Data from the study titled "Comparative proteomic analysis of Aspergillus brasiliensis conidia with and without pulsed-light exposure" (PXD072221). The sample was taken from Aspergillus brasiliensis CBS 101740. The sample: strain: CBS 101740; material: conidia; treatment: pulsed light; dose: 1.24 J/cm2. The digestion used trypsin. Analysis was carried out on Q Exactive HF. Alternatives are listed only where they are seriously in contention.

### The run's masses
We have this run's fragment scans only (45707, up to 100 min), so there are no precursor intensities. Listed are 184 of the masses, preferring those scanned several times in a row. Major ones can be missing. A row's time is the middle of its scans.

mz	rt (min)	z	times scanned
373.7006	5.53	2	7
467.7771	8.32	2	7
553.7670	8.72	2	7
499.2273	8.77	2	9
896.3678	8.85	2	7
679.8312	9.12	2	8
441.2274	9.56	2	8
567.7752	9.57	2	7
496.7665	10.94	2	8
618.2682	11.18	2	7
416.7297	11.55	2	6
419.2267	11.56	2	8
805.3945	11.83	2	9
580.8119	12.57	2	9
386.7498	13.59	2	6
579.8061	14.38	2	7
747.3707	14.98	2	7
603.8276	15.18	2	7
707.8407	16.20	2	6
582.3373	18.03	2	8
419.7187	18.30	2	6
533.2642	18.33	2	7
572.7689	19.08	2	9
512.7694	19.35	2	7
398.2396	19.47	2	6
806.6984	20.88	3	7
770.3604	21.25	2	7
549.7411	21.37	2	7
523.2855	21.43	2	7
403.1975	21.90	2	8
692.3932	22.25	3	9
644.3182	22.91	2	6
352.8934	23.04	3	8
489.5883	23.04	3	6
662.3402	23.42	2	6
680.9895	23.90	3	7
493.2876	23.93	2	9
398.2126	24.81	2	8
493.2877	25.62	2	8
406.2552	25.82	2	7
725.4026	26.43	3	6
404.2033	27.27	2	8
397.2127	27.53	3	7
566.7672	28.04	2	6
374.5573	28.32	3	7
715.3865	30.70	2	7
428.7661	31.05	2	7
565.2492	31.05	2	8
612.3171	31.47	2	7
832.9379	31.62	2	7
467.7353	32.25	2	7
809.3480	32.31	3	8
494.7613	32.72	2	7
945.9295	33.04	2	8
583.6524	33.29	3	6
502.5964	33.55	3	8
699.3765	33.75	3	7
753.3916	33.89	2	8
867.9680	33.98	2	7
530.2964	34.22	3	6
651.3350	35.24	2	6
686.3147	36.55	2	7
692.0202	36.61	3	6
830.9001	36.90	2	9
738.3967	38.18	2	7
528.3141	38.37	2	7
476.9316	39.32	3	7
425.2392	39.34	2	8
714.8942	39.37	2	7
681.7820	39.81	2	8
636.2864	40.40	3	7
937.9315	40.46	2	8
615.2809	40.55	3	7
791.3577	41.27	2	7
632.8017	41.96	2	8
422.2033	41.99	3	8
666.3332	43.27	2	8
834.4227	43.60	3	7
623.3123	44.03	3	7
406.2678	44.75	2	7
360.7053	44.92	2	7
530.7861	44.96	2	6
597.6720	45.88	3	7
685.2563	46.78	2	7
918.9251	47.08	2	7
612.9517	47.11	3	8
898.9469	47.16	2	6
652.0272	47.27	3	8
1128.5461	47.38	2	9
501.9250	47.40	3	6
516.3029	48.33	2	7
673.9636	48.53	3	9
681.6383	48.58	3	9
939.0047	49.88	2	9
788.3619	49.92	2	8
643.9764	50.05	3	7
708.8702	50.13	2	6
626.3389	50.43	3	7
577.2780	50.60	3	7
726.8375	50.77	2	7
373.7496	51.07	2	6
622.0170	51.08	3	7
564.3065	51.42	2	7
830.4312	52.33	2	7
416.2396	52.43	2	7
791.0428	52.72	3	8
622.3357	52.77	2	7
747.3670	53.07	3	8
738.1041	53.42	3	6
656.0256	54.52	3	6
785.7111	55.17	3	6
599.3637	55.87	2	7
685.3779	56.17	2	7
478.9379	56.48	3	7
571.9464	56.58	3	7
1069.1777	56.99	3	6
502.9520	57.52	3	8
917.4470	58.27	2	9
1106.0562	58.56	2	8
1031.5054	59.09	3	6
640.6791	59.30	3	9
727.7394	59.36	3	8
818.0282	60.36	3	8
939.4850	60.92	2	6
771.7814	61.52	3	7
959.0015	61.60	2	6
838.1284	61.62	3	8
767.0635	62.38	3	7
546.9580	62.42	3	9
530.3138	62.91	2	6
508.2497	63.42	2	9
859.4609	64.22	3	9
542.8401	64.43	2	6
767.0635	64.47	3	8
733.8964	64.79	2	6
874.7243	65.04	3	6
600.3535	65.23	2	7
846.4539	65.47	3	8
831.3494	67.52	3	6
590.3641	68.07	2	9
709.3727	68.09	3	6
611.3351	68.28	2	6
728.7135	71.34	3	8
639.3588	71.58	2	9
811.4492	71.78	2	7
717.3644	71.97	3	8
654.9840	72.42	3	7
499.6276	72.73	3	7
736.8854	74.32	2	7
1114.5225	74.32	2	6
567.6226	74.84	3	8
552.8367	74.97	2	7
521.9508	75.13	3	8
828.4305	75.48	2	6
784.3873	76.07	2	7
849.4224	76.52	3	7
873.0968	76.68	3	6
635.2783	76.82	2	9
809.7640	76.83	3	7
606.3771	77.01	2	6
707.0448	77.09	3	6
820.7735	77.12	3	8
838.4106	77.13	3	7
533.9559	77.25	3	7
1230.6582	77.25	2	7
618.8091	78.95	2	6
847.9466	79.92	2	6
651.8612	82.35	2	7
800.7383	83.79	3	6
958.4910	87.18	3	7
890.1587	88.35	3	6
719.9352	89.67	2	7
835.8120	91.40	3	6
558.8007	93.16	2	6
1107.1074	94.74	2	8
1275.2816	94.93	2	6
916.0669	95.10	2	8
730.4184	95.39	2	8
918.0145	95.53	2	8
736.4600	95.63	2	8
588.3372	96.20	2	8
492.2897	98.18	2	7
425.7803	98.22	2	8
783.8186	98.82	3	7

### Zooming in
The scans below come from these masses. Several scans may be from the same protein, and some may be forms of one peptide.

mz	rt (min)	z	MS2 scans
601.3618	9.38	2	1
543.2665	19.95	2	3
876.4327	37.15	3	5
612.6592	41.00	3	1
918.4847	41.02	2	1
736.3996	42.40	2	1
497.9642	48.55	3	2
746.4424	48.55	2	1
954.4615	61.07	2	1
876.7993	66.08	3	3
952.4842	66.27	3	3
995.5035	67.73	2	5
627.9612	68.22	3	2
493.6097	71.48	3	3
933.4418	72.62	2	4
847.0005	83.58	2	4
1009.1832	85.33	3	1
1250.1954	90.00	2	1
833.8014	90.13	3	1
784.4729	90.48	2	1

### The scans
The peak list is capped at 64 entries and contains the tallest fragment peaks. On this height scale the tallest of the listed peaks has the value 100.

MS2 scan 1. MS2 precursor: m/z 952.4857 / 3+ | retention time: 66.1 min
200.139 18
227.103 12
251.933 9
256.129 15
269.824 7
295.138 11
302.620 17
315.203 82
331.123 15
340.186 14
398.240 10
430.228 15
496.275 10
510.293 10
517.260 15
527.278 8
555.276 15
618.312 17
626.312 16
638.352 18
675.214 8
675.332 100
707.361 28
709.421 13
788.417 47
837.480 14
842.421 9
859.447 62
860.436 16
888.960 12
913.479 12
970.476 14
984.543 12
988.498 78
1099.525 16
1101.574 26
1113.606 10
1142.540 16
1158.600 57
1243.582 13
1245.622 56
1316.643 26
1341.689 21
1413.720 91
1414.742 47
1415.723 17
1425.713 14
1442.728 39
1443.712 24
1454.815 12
Hits:
* AKPELGIQFGAGGDTPASGLEAIGTSDPAK | confident, 99%
From: Zn(2)-C6 fungal-type domain-containing protein (ASPBRDRAFT_54896, A0A1L9UJ56)
Fragment ions:
200.139 18 b2
227.103 12 internal PE
251.933 9 unassigned
256.129 15 internal PAS
269.824 7 unassigned
295.138 11 unassigned
302.620 17 unassigned
315.203 82 y3
331.123 15 internal GGDT
340.186 14 internal PEL
398.240 10 unassigned
430.228 15 y4
496.275 10 unassigned
510.293 10 internal PELGI
517.260 15 y5
527.278 8 unassigned
555.276 15 internal PASGLE
618.312 17 y6
626.312 16 unassigned
638.352 18 internal PELGIQ
675.214 8 unassigned
675.332 100 y7
707.361 28 y15 2+
709.421 13 b7
788.417 47 y8
837.480 14 b8
842.421 9 y9-NH3
859.447 62 y9
860.436 16 unassigned
888.960 12 unassigned
913.479 12 unassigned
970.476 14 y10-H2O
984.543 12 b9
988.498 78 y10
1099.525 16 unassigned
1101.574 26 y11
1113.606 10 unassigned
1142.540 16 unassigned
1158.600 57 y12
1243.582 13 unassigned
1245.622 56 y13
1316.643 26 y14
1341.689 21 b14
1413.720 91 y15
1414.742 47 unassigned
1415.723 17 unassigned
1425.713 14 b15-NH3
1442.728 39 b15
1443.712 24 unassigned
1454.815 12 unassigned

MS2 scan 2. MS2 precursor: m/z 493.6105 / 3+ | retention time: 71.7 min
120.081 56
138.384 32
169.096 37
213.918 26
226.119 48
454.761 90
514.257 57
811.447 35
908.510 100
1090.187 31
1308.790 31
Hits:
* GSVVDIPALIHAMR | possible, 60%
From: Phosphoglycerate dehydrogenase (ASPBRDRAFT_184765, A0A1L9UB71), if the peptide is right
Fragment ions:
120.081 56 unassigned
138.384 32 unassigned
169.096 37 internal PA
213.918 26 unassigned
226.119 48 b3-H2O
454.761 90 y8 2+
514.257 57 y4
811.447 35 y7
908.510 100 y8
1090.187 31 unassigned
1308.790 31 unassigned

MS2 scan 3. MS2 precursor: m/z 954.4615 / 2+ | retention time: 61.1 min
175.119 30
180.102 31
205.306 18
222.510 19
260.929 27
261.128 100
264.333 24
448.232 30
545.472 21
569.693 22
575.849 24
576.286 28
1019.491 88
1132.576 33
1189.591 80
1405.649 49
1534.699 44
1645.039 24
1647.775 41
Hits:
* LM(ox)IESEGITENVQSWR | confident, 99%
From: Zn(2)-C6 fungal-type domain-containing protein (ASPBRDRAFT_54896, A0A1L9UJ56)
Fragment ions:
175.119 30 y1
180.102 31 unassigned
205.306 18 unassigned
222.510 19 unassigned
260.929 27 unassigned
261.128 100 b2
264.333 24 unassigned
448.232 30 y3
545.472 21 unassigned
569.693 22 unassigned
575.849 24 unassigned
576.286 28 y4
1019.491 88 y8
1132.576 33 y9
1189.591 80 y10
1405.649 49 y12
1534.699 44 y13
1645.039 24 unassigned
1647.775 41 y14

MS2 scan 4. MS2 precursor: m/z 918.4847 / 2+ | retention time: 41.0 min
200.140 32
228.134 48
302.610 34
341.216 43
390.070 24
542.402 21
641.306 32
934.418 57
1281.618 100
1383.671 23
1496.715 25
Hits:
* NLILTPHIGGSTEEAQR | probable, 90%
From: Phosphoglycerate dehydrogenase (ASPBRDRAFT_184765, A0A1L9UB71)
Fragment ions:
200.140 32 a2
228.134 48 b2
302.610 34 unassigned
341.216 43 b3
390.070 24 unassigned
542.402 21 unassigned
641.306 32 y12 2+
934.418 57 y9
1281.618 100 y12
1383.671 23 unassigned
1496.715 25 unassigned

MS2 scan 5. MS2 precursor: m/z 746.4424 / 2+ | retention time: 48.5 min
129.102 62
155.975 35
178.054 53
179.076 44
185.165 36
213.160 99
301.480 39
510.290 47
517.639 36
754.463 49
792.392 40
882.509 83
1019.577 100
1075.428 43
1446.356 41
Hits:
* VIFIHQNVPGVLR | probable, 90%
From: Phosphoglycerate dehydrogenase (ASPBRDRAFT_184765, A0A1L9UB71)
Fragment ions:
129.102 62 unassigned
155.975 35 unassigned
178.054 53 unassigned
179.076 44 unassigned
185.165 36 a2
213.160 99 b2
301.480 39 unassigned
510.290 47 y9 2+
517.639 36 unassigned
754.463 49 y7
792.392 40 unassigned
882.509 83 y8
1019.577 100 y9
1075.428 43 unassigned
1446.356 41 unassigned

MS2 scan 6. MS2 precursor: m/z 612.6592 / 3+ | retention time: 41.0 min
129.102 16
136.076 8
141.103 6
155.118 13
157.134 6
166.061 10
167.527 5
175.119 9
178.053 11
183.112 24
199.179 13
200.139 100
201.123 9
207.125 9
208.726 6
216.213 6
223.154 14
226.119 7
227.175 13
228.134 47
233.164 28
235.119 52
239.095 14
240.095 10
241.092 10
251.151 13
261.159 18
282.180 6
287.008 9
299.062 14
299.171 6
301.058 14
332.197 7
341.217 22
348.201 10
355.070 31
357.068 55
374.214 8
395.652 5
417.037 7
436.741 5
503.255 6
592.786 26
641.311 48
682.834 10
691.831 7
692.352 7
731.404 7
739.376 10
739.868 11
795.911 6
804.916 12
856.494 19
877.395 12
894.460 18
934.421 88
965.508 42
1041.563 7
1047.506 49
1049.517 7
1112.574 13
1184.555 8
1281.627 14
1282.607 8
Same neutral mass as scan 4, at another charge and at about the same time. Shared peaks include that scan's b2, b3, y9, y12 and y12 2+.
Hits:
* NLILTPHIGGSTEEAQR | confident, 99%
From: Phosphoglycerate dehydrogenase (ASPBRDRAFT_184765, A0A1L9UB71)
Fragment ions:
129.102 16 unassigned
136.076 8 unassigned
141.103 6 unassigned
155.118 13 unassigned
157.134 6 unassigned
166.061 10 unassigned
167.527 5 unassigned
175.119 9 y1
178.053 11 unassigned
183.112 24 unassigned
199.179 13 internal LI-CO
200.139 100 a2
201.123 9 unassigned
207.125 9 internal PH-CO
208.726 6 unassigned
216.213 6 unassigned
223.154 14 internal HI-CO
226.119 7 unassigned
227.175 13 internal LI
228.134 47 b2
233.164 28 unassigned
235.119 52 internal PH
239.095 14 unassigned
240.095 10 unassigned
241.092 10 unassigned
251.151 13 internal HI
261.159 18 unassigned
282.180 6 unassigned
287.008 9 unassigned
299.062 14 unassigned
299.171 6 unassigned
301.058 14 unassigned
332.197 7 unassigned
341.217 22 b3
348.201 10 internal PHI
355.070 31 unassigned
357.068 55 unassigned
374.214 8 y3
395.652 5 unassigned
417.037 7 unassigned
436.741 5 unassigned
503.255 6 y4
592.786 26 y11 2+
641.311 48 y12 2+
682.834 10 y13-H2O 2+
691.831 7 y13 2+
692.352 7 unassigned
731.404 7 unassigned
739.376 10 y14-H2O 2+
739.868 11 y14-NH3 2+
795.911 6 y15-H2O 2+
804.916 12 y15 2+
856.494 19 unassigned
877.395 12 y8
894.460 18 unassigned
934.421 88 y9
965.508 42 unassigned
1041.563 7 unassigned
1047.506 49 y10
1049.517 7 unassigned
1112.574 13 unassigned
1184.555 8 y11
1281.627 14 y12
1282.607 8 unassigned
Probable second peptide in the scan: LFAYSRPTTVA [z=2] - b2 261.159, b3 332.197, y7 731.404, y8 894.460, y9 965.508, y10 1112.574

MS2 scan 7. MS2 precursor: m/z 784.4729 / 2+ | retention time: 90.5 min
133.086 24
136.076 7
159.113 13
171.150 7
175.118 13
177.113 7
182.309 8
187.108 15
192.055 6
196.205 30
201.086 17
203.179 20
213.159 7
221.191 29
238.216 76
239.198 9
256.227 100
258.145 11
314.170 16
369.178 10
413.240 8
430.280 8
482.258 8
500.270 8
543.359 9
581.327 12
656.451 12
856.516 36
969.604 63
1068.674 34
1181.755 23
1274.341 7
Hits:
* SVAELVIAEIIALAR | confident, 99%
From: Phosphoglycerate dehydrogenase (ASPBRDRAFT_184765, A0A1L9UB71)
Fragment ions:
133.086 24 unassigned
136.076 7 unassigned
159.113 13 a2
171.150 7 unassigned
175.118 13 y1
177.113 7 unassigned
182.309 8 unassigned
187.108 15 b2
192.055 6 unassigned
196.205 30 unassigned
201.086 17 internal AE
203.179 20 unassigned
213.159 7 internal LV
221.191 29 unassigned
238.216 76 unassigned
239.198 9 unassigned
256.227 100 unassigned
258.145 11 b3
314.170 16 internal AEL
369.178 10 b4-H2O
413.240 8 internal VAEL
430.280 8 y4
482.258 8 b5-H2O
500.270 8 b5
543.359 9 y5
581.327 12 b6-H2O
656.451 12 y6
856.516 36 y8
969.604 63 y9
1068.674 34 y10
1181.755 23 y11
1274.341 7 unassigned

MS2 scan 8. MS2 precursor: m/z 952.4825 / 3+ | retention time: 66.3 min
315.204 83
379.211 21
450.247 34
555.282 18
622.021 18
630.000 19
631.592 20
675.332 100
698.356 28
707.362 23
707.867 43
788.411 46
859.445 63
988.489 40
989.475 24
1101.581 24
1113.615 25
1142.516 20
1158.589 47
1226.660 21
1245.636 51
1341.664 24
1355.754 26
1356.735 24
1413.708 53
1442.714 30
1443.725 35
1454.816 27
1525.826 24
Same precursor as scan 1 and at about the same time. Recurring here: that scan's y8, y9, y10, y11, y12, y13, y15 and y15 2+.
Hits:
* AKPELGIQFGAGGDTPASGLEAIGTSDPAK | probable, 90%
From: Zn(2)-C6 fungal-type domain-containing protein (ASPBRDRAFT_54896, A0A1L9UJ56)
Fragment ions:
315.204 83 y3
379.211 21 unassigned
450.247 34 unassigned
555.282 18 unassigned
622.021 18 unassigned
630.000 19 unassigned
631.592 20 unassigned
675.332 100 y7
698.356 28 y15-H2O 2+
707.362 23 y15 2+
707.867 43 unassigned
788.411 46 y8
859.445 63 y9
988.489 40 y10
989.475 24 unassigned
1101.581 24 y11
1113.615 25 unassigned
1142.516 20 unassigned
1158.589 47 y12
1226.660 21 b13
1245.636 51 y13
1341.664 24 b14
1355.754 26 unassigned
1356.735 24 unassigned
1413.708 53 y15
1442.714 30 b15
1443.725 35 b15 isotope
1454.816 27 unassigned
1525.826 24 unassigned

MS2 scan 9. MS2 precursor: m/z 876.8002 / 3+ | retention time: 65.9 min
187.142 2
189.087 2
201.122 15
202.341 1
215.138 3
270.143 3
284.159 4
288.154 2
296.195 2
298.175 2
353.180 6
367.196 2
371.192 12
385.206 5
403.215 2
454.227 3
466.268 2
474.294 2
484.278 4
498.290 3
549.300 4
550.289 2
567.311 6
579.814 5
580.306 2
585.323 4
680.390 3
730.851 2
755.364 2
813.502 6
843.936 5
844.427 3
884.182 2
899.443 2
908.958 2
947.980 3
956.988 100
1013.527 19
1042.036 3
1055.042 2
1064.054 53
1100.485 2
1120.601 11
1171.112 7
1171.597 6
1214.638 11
Hits: unidentified

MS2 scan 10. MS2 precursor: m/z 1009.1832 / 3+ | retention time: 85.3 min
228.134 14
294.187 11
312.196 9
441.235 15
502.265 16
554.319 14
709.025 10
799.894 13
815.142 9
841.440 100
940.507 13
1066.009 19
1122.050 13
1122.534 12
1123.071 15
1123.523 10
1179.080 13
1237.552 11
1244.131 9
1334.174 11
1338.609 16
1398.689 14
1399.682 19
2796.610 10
Hits:
* QVPTLEILLSESDFITC(cam)HVPELPETR picked at isotope +2 | possible, 60%
From: Phosphoglycerate dehydrogenase (ASPBRDRAFT_184765, A0A1L9UB71), if the peptide is right
Fragment ions:
228.134 14 b2
294.187 11 unassigned
312.196 9 unassigned
441.235 15 internal PTLE
502.265 16 y4
554.319 14 internal PTLEI
709.025 10 unassigned
799.894 13 y13 2+
815.142 9 unassigned
841.440 100 y7
940.507 13 y8
1066.009 19 unassigned
1122.050 13 y19 2+
1122.534 12 unassigned
1123.071 15 unassigned
1123.523 10 unassigned
1179.080 13 unassigned
1237.552 11 unassigned
1244.131 9 unassigned
1334.174 11 unassigned
1338.609 16 unassigned
1398.689 14 unassigned
1399.682 19 unassigned
2796.610 10 unassigned

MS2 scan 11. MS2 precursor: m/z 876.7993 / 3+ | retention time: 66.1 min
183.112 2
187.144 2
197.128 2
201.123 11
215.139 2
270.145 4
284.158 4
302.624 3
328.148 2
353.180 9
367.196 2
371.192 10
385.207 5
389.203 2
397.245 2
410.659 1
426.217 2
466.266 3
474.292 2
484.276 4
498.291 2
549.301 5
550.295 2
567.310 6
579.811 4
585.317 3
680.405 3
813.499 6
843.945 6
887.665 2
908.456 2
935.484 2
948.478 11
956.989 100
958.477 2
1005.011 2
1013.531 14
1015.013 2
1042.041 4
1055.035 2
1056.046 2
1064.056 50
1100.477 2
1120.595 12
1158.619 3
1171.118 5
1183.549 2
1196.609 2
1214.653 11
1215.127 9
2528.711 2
Hits: not identified

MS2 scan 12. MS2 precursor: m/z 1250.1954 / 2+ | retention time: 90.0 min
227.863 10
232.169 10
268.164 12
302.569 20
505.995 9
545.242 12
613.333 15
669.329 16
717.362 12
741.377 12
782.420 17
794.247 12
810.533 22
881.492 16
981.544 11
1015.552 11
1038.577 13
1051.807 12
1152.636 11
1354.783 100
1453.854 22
Hits:
* YTPIGVC(cam)AAIVPWNFPVLLAIGK | possible, 60%
From: aldehyde dehydrogenase (NAD(+)) (ASPBRDRAFT_50012, A0A1L9UZG1), if the peptide is right
Fragment ions:
227.863 10 unassigned
232.169 10 unassigned
268.164 12 internal PIG
302.569 20 unassigned
505.995 9 unassigned
545.242 12 unassigned
613.333 15 b6-H2O
669.329 16 unassigned
717.362 12 unassigned
741.377 12 internal PWNFPV
782.420 17 unassigned
794.247 12 unassigned
810.533 22 y8
881.492 16 unassigned
981.544 11 unassigned
1015.552 11 unassigned
1038.577 13 unassigned
1051.807 12 unassigned
1152.636 11 unassigned
1354.783 100 y12
1453.854 22 y13

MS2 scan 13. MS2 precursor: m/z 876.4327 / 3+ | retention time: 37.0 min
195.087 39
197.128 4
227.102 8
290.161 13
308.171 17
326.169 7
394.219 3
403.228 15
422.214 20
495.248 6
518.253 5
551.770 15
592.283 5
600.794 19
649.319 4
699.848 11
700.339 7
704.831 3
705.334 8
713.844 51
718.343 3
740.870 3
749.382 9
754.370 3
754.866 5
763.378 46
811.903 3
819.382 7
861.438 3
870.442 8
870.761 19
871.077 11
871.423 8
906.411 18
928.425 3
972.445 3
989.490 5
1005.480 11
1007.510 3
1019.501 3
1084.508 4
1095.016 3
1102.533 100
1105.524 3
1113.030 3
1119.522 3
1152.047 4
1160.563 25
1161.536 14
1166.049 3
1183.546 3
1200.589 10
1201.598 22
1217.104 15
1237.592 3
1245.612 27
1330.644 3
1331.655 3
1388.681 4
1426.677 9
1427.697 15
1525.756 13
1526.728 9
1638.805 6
Hits:
* HGINPANREPNPEVPVSTAEDLDR | confident, 99%
From: aldehyde dehydrogenase (NAD(+)) (ASPBRDRAFT_50012, A0A1L9UZG1)
Fragment ions:
195.087 39 b2
197.128 4 internal VP
227.102 8 internal EP
290.161 13 b3-H2O
308.171 17 b3
326.169 7 internal PEV
394.219 3 a4
403.228 15 y3
422.214 20 b4
495.248 6 b9 2+
518.253 5 y4
551.770 15 y10 2+
592.283 5 b11-NH3 2+
600.794 19 b11 2+
649.319 4 b12 2+
699.848 11 unassigned
700.339 7 unassigned
704.831 3 b13-H2O 2+
705.334 8 b13-NH3 2+
713.844 51 b13 2+
718.343 3 unassigned
740.870 3 unassigned
749.382 9 unassigned
754.370 3 b14-H2O 2+
754.866 5 b14-NH3 2+
763.378 46 b14 2+
811.903 3 b15 2+
819.382 7 y7
861.438 3 b16 2+
870.442 8 unassigned
870.761 19 p-NH3 3+
871.077 11 unassigned
871.423 8 unassigned
906.411 18 y8
928.425 3 unassigned
972.445 3 unassigned
989.490 5 b9
1005.480 11 y9
1007.510 3 unassigned
1019.501 3 y18 2+
1084.508 4 unassigned
1095.016 3 y20-NH3 2+
1102.533 100 y10
1105.524 3 unassigned
1113.030 3 b21 2+
1119.522 3 unassigned
1152.047 4 y21-NH3 2+
1160.563 25 y21 2+
1161.536 14 unassigned
1166.049 3 unassigned
1183.546 3 unassigned
1200.589 10 b11
1201.598 22 y11
1217.104 15 y22 2+
1237.592 3 unassigned
1245.612 27 y23 2+
1330.644 3 y12
1331.655 3 y12 isotope
1388.681 4 unassigned
1426.677 9 b13
1427.697 15 y13
1525.756 13 b14
1526.728 9 unassigned
1638.805 6 y15

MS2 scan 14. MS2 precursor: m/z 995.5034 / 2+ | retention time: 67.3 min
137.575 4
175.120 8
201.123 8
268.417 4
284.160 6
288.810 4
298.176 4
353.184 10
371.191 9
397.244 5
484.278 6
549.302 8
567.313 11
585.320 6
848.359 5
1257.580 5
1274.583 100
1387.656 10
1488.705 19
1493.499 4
Hits: not identified

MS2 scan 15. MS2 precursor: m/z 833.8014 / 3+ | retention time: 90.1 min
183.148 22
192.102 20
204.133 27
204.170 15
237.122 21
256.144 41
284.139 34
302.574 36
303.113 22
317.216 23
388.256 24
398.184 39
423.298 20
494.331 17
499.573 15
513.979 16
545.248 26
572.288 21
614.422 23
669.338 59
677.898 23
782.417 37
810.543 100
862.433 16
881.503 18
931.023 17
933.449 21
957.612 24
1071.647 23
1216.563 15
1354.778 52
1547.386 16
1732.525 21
Hits:
* YTPIGVC(cam)AAIVPWNFPVLLAIGK | probable, 90%
From: aldehyde dehydrogenase (NAD(+)) (ASPBRDRAFT_50012, A0A1L9UZG1)
Fragment ions:
183.148 22 unassigned
192.102 20 unassigned
204.133 27 y2
204.170 15 unassigned
237.122 21 a2
256.144 41 internal PW-CO
284.139 34 internal PW
302.574 36 unassigned
303.113 22 internal C(cam)AA
317.216 23 y3
388.256 24 y4
398.184 39 internal PWN
423.298 20 internal PVLL
494.331 17 internal PVLLA
499.573 15 unassigned
513.979 16 unassigned
545.248 26 internal PWNF
572.288 21 unassigned
614.422 23 y6
669.338 59 unassigned
677.898 23 y12 2+
782.417 37 unassigned
810.543 100 y8
862.433 16 unassigned
881.503 18 unassigned
931.023 17 unassigned
933.449 21 b9
957.612 24 y9
1071.647 23 y10
1216.563 15 unassigned
1354.778 52 y12
1547.386 16 unassigned
1732.525 21 unassigned

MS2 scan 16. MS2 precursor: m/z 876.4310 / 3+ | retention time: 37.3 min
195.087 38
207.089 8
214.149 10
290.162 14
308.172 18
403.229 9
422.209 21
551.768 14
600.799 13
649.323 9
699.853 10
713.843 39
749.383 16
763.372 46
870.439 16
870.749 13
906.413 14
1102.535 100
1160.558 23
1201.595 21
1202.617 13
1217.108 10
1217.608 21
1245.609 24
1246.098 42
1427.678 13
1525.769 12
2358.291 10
The same precursor as scan 13 and at about the same time. Shared peaks include that scan's y8, y10, y10 2+, y11, y13, y21 2+, y22 2+ and y23 2+.
Hits:
* HGINPANREPNPEVPVSTAEDLDR | probable, 90%
From: aldehyde dehydrogenase (NAD(+)) (ASPBRDRAFT_50012, A0A1L9UZG1)
Fragment ions:
195.087 38 b2
207.089 8 unassigned
214.149 10 unassigned
290.162 14 b3-H2O
308.172 18 b3
403.229 9 y3
422.209 21 b4
551.768 14 y10 2+
600.799 13 b11 2+
649.323 9 b12 2+
699.853 10 unassigned
713.843 39 b13 2+
749.383 16 unassigned
763.372 46 b14 2+
870.439 16 p-H2O 3+
870.749 13 p-NH3 3+
906.413 14 y8
1102.535 100 y10
1160.558 23 y21 2+
1201.595 21 y11
1202.617 13 unassigned
1217.108 10 y22 2+
1217.608 21 y22 2+ isotope
1245.609 24 y23 2+
1246.098 42 unassigned
1427.678 13 y13
1525.769 12 b14
2358.291 10 unassigned

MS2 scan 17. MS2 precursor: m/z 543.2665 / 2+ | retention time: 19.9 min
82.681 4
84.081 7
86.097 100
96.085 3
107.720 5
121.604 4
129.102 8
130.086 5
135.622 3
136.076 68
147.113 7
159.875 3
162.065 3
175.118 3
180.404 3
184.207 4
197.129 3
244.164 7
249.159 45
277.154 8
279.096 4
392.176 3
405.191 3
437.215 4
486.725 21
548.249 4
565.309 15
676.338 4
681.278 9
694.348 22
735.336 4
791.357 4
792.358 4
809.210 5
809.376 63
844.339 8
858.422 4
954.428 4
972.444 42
Hits:
* IYDEFRDK | confident, 99%
From: aldehyde dehydrogenase (NAD(+)) (ASPBRDRAFT_50012, A0A1L9UZG1)
Fragment ions:
82.681 4 unassigned
84.081 7 imm(K-NH3)
86.097 100 imm(L/I)
96.085 3 unassigned
107.720 5 unassigned
121.604 4 unassigned
129.102 8 y1-H2O
130.086 5 y1-NH3
135.622 3 unassigned
136.076 68 imm(Y)
147.113 7 y1
159.875 3 unassigned
162.065 3 unassigned
175.118 3 unassigned
180.404 3 unassigned
184.207 4 unassigned
197.129 3 unassigned
244.164 7 unassigned
249.159 45 a2
277.154 8 b2
279.096 4 internal YD
392.176 3 b3
405.191 3 y6 2+
437.215 4 unassigned
486.725 21 y7 2+
548.249 4 unassigned
565.309 15 y4
676.338 4 y5-H2O
681.278 9 unassigned
694.348 22 y5
735.336 4 unassigned
791.357 4 y6-H2O
792.358 4 y6-NH3
809.210 5 unassigned
809.376 63 y6
844.339 8 unassigned
858.422 4 unassigned
954.428 4 y7-H2O
972.444 42 y7

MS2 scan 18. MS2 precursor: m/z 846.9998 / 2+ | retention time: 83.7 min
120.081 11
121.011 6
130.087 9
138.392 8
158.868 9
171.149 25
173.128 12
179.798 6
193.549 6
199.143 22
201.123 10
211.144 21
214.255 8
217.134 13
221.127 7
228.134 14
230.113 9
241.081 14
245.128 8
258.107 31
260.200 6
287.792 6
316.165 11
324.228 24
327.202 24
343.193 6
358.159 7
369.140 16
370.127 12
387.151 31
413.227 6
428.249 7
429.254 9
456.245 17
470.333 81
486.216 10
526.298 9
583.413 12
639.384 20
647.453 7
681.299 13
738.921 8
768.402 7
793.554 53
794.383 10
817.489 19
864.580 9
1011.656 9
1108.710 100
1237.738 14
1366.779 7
Hits:
* VVQEEPFAPILPLLK | confident, 99%
From: aldehyde dehydrogenase (NAD(+)) (ASPBRDRAFT_50012, A0A1L9UZG1)
Fragment ions:
120.081 11 imm(F)
121.011 6 unassigned
130.087 9 y1-NH3
138.392 8 unassigned
158.868 9 unassigned
171.149 25 a2
173.128 12 unassigned
179.798 6 unassigned
193.549 6 unassigned
199.143 22 b2
201.123 10 unassigned
211.144 21 internal PI
214.255 8 unassigned
217.134 13 internal PF-CO
221.127 7 unassigned
228.134 14 internal VQ
230.113 9 internal QE-CO
241.081 14 unassigned
245.128 8 internal PF
258.107 31 internal QE
260.200 6 y2
287.792 6 unassigned
316.165 11 internal PFA
324.228 24 internal PIL
327.202 24 b3
343.193 6 unassigned
358.159 7 unassigned
369.140 16 internal QEE-H2O
370.127 12 unassigned
387.151 31 internal QEE
413.227 6 unassigned
428.249 7 a4
429.254 9 unassigned
456.245 17 b4
470.333 81 y4
486.216 10 internal VQEE
526.298 9 internal PFAPI
583.413 12 y5
639.384 20 internal PFAPIL
647.453 7 unassigned
681.299 13 unassigned
738.921 8 y13-H2O 2+
768.402 7 unassigned
793.554 53 y7
794.383 10 unassigned
817.489 19 unassigned
864.580 9 y8
1011.656 9 y9
1108.710 100 y10
1237.738 14 y11
1366.779 7 y12

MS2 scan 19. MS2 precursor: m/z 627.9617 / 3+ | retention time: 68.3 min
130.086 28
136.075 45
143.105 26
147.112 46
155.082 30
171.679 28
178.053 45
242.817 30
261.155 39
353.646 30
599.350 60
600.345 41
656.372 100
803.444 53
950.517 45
Hits:
* M(ox)GEGTEPDVFFGPLQNK | probable, 90%
From: aldehyde dehydrogenase (NAD(+)) (ASPBRDRAFT_50012, A0A1L9UZG1)
Fragment ions:
130.086 28 y1-NH3
136.075 45 unassigned
143.105 26 unassigned
147.112 46 y1
155.082 30 internal GP
171.679 28 unassigned
178.053 45 unassigned
242.817 30 unassigned
261.155 39 y2
353.646 30 unassigned
599.350 60 y5
600.345 41 unassigned
656.372 100 y6
803.444 53 y7
950.517 45 y8

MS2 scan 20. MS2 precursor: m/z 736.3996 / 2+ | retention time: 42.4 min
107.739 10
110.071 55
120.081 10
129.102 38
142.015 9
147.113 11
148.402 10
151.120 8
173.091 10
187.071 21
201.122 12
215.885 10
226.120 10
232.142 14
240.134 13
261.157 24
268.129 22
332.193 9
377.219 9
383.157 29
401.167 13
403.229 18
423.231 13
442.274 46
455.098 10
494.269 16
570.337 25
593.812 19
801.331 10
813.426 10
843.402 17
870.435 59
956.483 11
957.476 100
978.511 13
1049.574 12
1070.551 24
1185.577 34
Hits:
* TAIHAYADLIAANK | confident, 99%
From: aldehyde dehydrogenase (NAD(+)) (ASPBRDRAFT_50012, A0A1L9UZG1)
Fragment ions:
107.739 10 unassigned
110.071 55 imm(H)
120.081 10 unassigned
129.102 38 y1-H2O
142.015 9 unassigned
147.113 11 y1
148.402 10 unassigned
151.120 8 unassigned
173.091 10 b2
187.071 21 unassigned
201.122 12 unassigned
215.885 10 unassigned
226.120 10 unassigned
232.142 14 unassigned
240.134 13 unassigned
261.157 24 y2
268.129 22 unassigned
332.193 9 y3
377.219 9 unassigned
383.157 29 unassigned
401.167 13 unassigned
403.229 18 y4
423.231 13 b4
442.274 46 unassigned
455.098 10 unassigned
494.269 16 b5
570.337 25 unassigned
593.812 19 y11 2+
801.331 10 unassigned
813.426 10 unassigned
843.402 17 b8
870.435 59 unassigned
956.483 11 b9
957.476 100 unassigned
978.511 13 y9
1049.574 12 y10
1070.551 24 unassigned
1185.577 34 unassigned
Probable second peptide in the scan: EGVDLSGQDQPLGR [z=2] - b2 187.071, y2 232.142, b4 401.167, y4 442.274, y5 570.337, y7 813.426, y9 957.476, y10 1070.551, y11 1185.577

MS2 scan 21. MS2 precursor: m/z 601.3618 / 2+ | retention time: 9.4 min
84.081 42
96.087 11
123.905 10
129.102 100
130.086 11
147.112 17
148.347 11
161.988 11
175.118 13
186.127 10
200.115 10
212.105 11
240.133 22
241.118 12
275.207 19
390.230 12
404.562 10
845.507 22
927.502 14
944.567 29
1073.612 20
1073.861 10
Hits:
* KEVTLLQDKK | confident, 99%
From: Zn(2)-C6 fungal-type domain-containing protein (ASPBRDRAFT_54896, A0A1L9UJ56)
Fragment ions:
84.081 42 imm(K-NH3)
96.087 11 unassigned
123.905 10 unassigned
129.102 100 y1-H2O
130.086 11 y1-NH3
147.112 17 y1
148.347 11 unassigned
161.988 11 unassigned
175.118 13 unassigned
186.127 10 unassigned
200.115 10 unassigned
212.105 11 unassigned
240.133 22 b2-H2O
241.118 12 b2-NH3
275.207 19 y2
390.230 12 y3
404.562 10 unassigned
845.507 22 y7
927.502 14 b8
944.567 29 y8
1073.612 20 y9
1073.861 10 unassigned

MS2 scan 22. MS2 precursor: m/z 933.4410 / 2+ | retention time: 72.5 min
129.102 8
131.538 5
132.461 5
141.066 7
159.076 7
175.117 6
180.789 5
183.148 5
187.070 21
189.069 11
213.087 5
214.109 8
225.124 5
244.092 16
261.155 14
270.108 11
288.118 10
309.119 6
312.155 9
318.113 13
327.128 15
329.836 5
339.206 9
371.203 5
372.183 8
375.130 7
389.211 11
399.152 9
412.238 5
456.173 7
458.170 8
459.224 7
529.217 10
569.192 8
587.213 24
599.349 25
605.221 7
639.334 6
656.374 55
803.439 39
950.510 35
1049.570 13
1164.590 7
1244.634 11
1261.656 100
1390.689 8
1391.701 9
Against scan 19, the neutral mass is about 16.00 Da lighter. Shared peaks include that scan's y2, y5, y6, y7 and y8.
Hits:
* MGEGTEPDVFFGPLQNK | confident, 99%
From: aldehyde dehydrogenase (NAD(+)) (ASPBRDRAFT_50012, A0A1L9UZG1)
Fragment ions:
129.102 8 y1-H2O
131.538 5 unassigned
132.461 5 unassigned
141.066 7 internal GT-H2O
159.076 7 internal GT
175.117 6 unassigned
180.789 5 unassigned
183.148 5 unassigned
187.070 21 internal GE
189.069 11 b2
213.087 5 internal PD
214.109 8 unassigned
225.124 5 unassigned
244.092 16 internal GEG
261.155 14 y2
270.108 11 internal EGT-H2O
288.118 10 internal EGT
309.119 6 unassigned
312.155 9 internal PDV
318.113 13 b3
327.128 15 unassigned
329.836 5 unassigned
339.206 9 unassigned
371.203 5 y3-H2O
372.183 8 y3-NH3
375.130 7 b4
389.211 11 y3
399.152 9 unassigned
412.238 5 unassigned
456.173 7 unassigned
458.170 8 b5-H2O
459.224 7 internal PDVF
529.217 10 unassigned
569.192 8 unassigned
587.213 24 b6-H2O
599.349 25 y5
605.221 7 b6
639.334 6 y6-NH3
656.374 55 y6
803.439 39 y7
950.510 35 y8
1049.570 13 y9
1164.590 7 y10
1244.634 11 y11-NH3
1261.656 100 y11
1390.689 8 y12
1391.701 9 y12 isotope

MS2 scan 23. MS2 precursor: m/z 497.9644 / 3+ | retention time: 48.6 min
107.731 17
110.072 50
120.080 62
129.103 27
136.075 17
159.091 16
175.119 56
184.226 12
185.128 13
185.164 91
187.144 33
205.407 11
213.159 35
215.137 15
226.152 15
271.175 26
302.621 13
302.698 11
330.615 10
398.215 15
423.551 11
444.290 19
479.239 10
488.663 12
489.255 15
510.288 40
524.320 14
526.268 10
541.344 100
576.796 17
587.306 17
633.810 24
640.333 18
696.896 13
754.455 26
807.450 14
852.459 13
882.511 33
Same neutral mass as scan 5, in a different charge state and at about the same time. Shared peaks include that scan's b2, y7, y8 and y9 2+.
Hits:
* VIFIHQNVPGVLR | confident, 99%
From: Phosphoglycerate dehydrogenase (ASPBRDRAFT_184765, A0A1L9UB71)
Fragment ions:
107.731 17 unassigned
110.072 50 imm(H)
120.080 62 imm(F)
129.103 27 unassigned
136.075 17 unassigned
159.091 16 unassigned
175.119 56 y1
184.226 12 unassigned
185.128 13 unassigned
185.164 91 a2
187.144 33 unassigned
205.407 11 unassigned
213.159 35 b2
215.137 15 unassigned
226.152 15 unassigned
271.175 26 y5 2+
302.621 13 unassigned
302.698 11 unassigned
330.615 10 unassigned
398.215 15 internal FIH
423.551 11 unassigned
444.290 19 y4
479.239 10 unassigned
488.663 12 unassigned
489.255 15 unassigned
510.288 40 y9 2+
524.320 14 y5-NH3
526.268 10 unassigned
541.344 100 y5
576.796 17 unassigned
587.306 17 unassigned
633.810 24 unassigned
640.333 18 unassigned
696.896 13 y12 2+
754.455 26 y7
807.450 14 unassigned
852.459 13 b7
882.511 33 y8

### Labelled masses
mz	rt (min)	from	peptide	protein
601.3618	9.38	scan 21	KEVTLLQDKK	Zn(2)-C6 fungal-type domain-containing protein (A0A1L9UJ56)
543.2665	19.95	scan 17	IYDEFRDK	aldehyde dehydrogenase (NAD(+)) (A0A1L9UZG1)
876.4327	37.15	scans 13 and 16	HGINPANREPNPEVPVSTAEDLDR	aldehyde dehydrogenase (NAD(+)) (A0A1L9UZG1)
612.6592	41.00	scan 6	NLILTPHIGGSTEEAQR	Phosphoglycerate dehydrogenase (A0A1L9UB71)
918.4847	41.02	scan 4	NLILTPHIGGSTEEAQR	Phosphoglycerate dehydrogenase (A0A1L9UB71)
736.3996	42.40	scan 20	TAIHAYADLIAANK	aldehyde dehydrogenase (NAD(+)) (A0A1L9UZG1)
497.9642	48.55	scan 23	VIFIHQNVPGVLR	Phosphoglycerate dehydrogenase (A0A1L9UB71)
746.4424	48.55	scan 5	VIFIHQNVPGVLR	Phosphoglycerate dehydrogenase (A0A1L9UB71)
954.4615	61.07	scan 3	LM(ox)IESEGITENVQSWR	Zn(2)-C6 fungal-type domain-containing protein (A0A1L9UJ56)
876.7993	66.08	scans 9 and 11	no label	-
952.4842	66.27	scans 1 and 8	AKPELGIQFGAGGDTPASGLEAIGTSDPAK	Zn(2)-C6 fungal-type domain-containing protein (A0A1L9UJ56)
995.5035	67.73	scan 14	no label	-
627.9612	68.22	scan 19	M(ox)GEGTEPDVFFGPLQNK	aldehyde dehydrogenase (NAD(+)) (A0A1L9UZG1)
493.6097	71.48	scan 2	GSVVDIPALIHAMR (uncertain)	Phosphoglycerate dehydrogenase (A0A1L9UB71), if the peptide is right
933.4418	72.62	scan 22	MGEGTEPDVFFGPLQNK	aldehyde dehydrogenase (NAD(+)) (A0A1L9UZG1)
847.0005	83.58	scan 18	VVQEEPFAPILPLLK	aldehyde dehydrogenase (NAD(+)) (A0A1L9UZG1)
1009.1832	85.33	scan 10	QVPTLEILLSESDFITC(cam)HVPELPETR picked at isotope +2 (uncertain)	Phosphoglycerate dehydrogenase (A0A1L9UB71), if the peptide is right
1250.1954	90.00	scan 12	YTPIGVC(cam)AAIVPWNFPVLLAIGK (uncertain)	aldehyde dehydrogenase (NAD(+)) (A0A1L9UZG1), if the peptide is right
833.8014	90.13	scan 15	YTPIGVC(cam)AAIVPWNFPVLLAIGK	aldehyde dehydrogenase (NAD(+)) (A0A1L9UZG1)
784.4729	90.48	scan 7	SVAELVIAEIIALAR	Phosphoglycerate dehydrogenase (A0A1L9UB71)

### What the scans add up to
- Scans 1, 3, 8 and 21: 3 peptides of Zn(2)-C6 fungal-type domain-containing protein (ASPBRDRAFT_54896, A0A1L9UJ56). These scans cover residues 45-54, 195-224 and 240-255 of its 1069 residues.
- Scans 4, 5, 6, 7 and 23: 3 peptides of Phosphoglycerate dehydrogenase (ASPBRDRAFT_184765, A0A1L9UB71). These scans cover residues 164-178, 346-362 and 405-417 of its 490 residues. Scans 2 and 10 may belong here too.
- Scans 13, 15, 16, 17, 18, 19, 20 and 22: 6 peptides of aldehyde dehydrogenase (NAD(+)) (ASPBRDRAFT_50012, A0A1L9UZG1). These scans cover residues 24-47, 69-82, 136-158, 291-298, 308-324 and 372-386 of its 473 residues. Scan 12 may belong here too.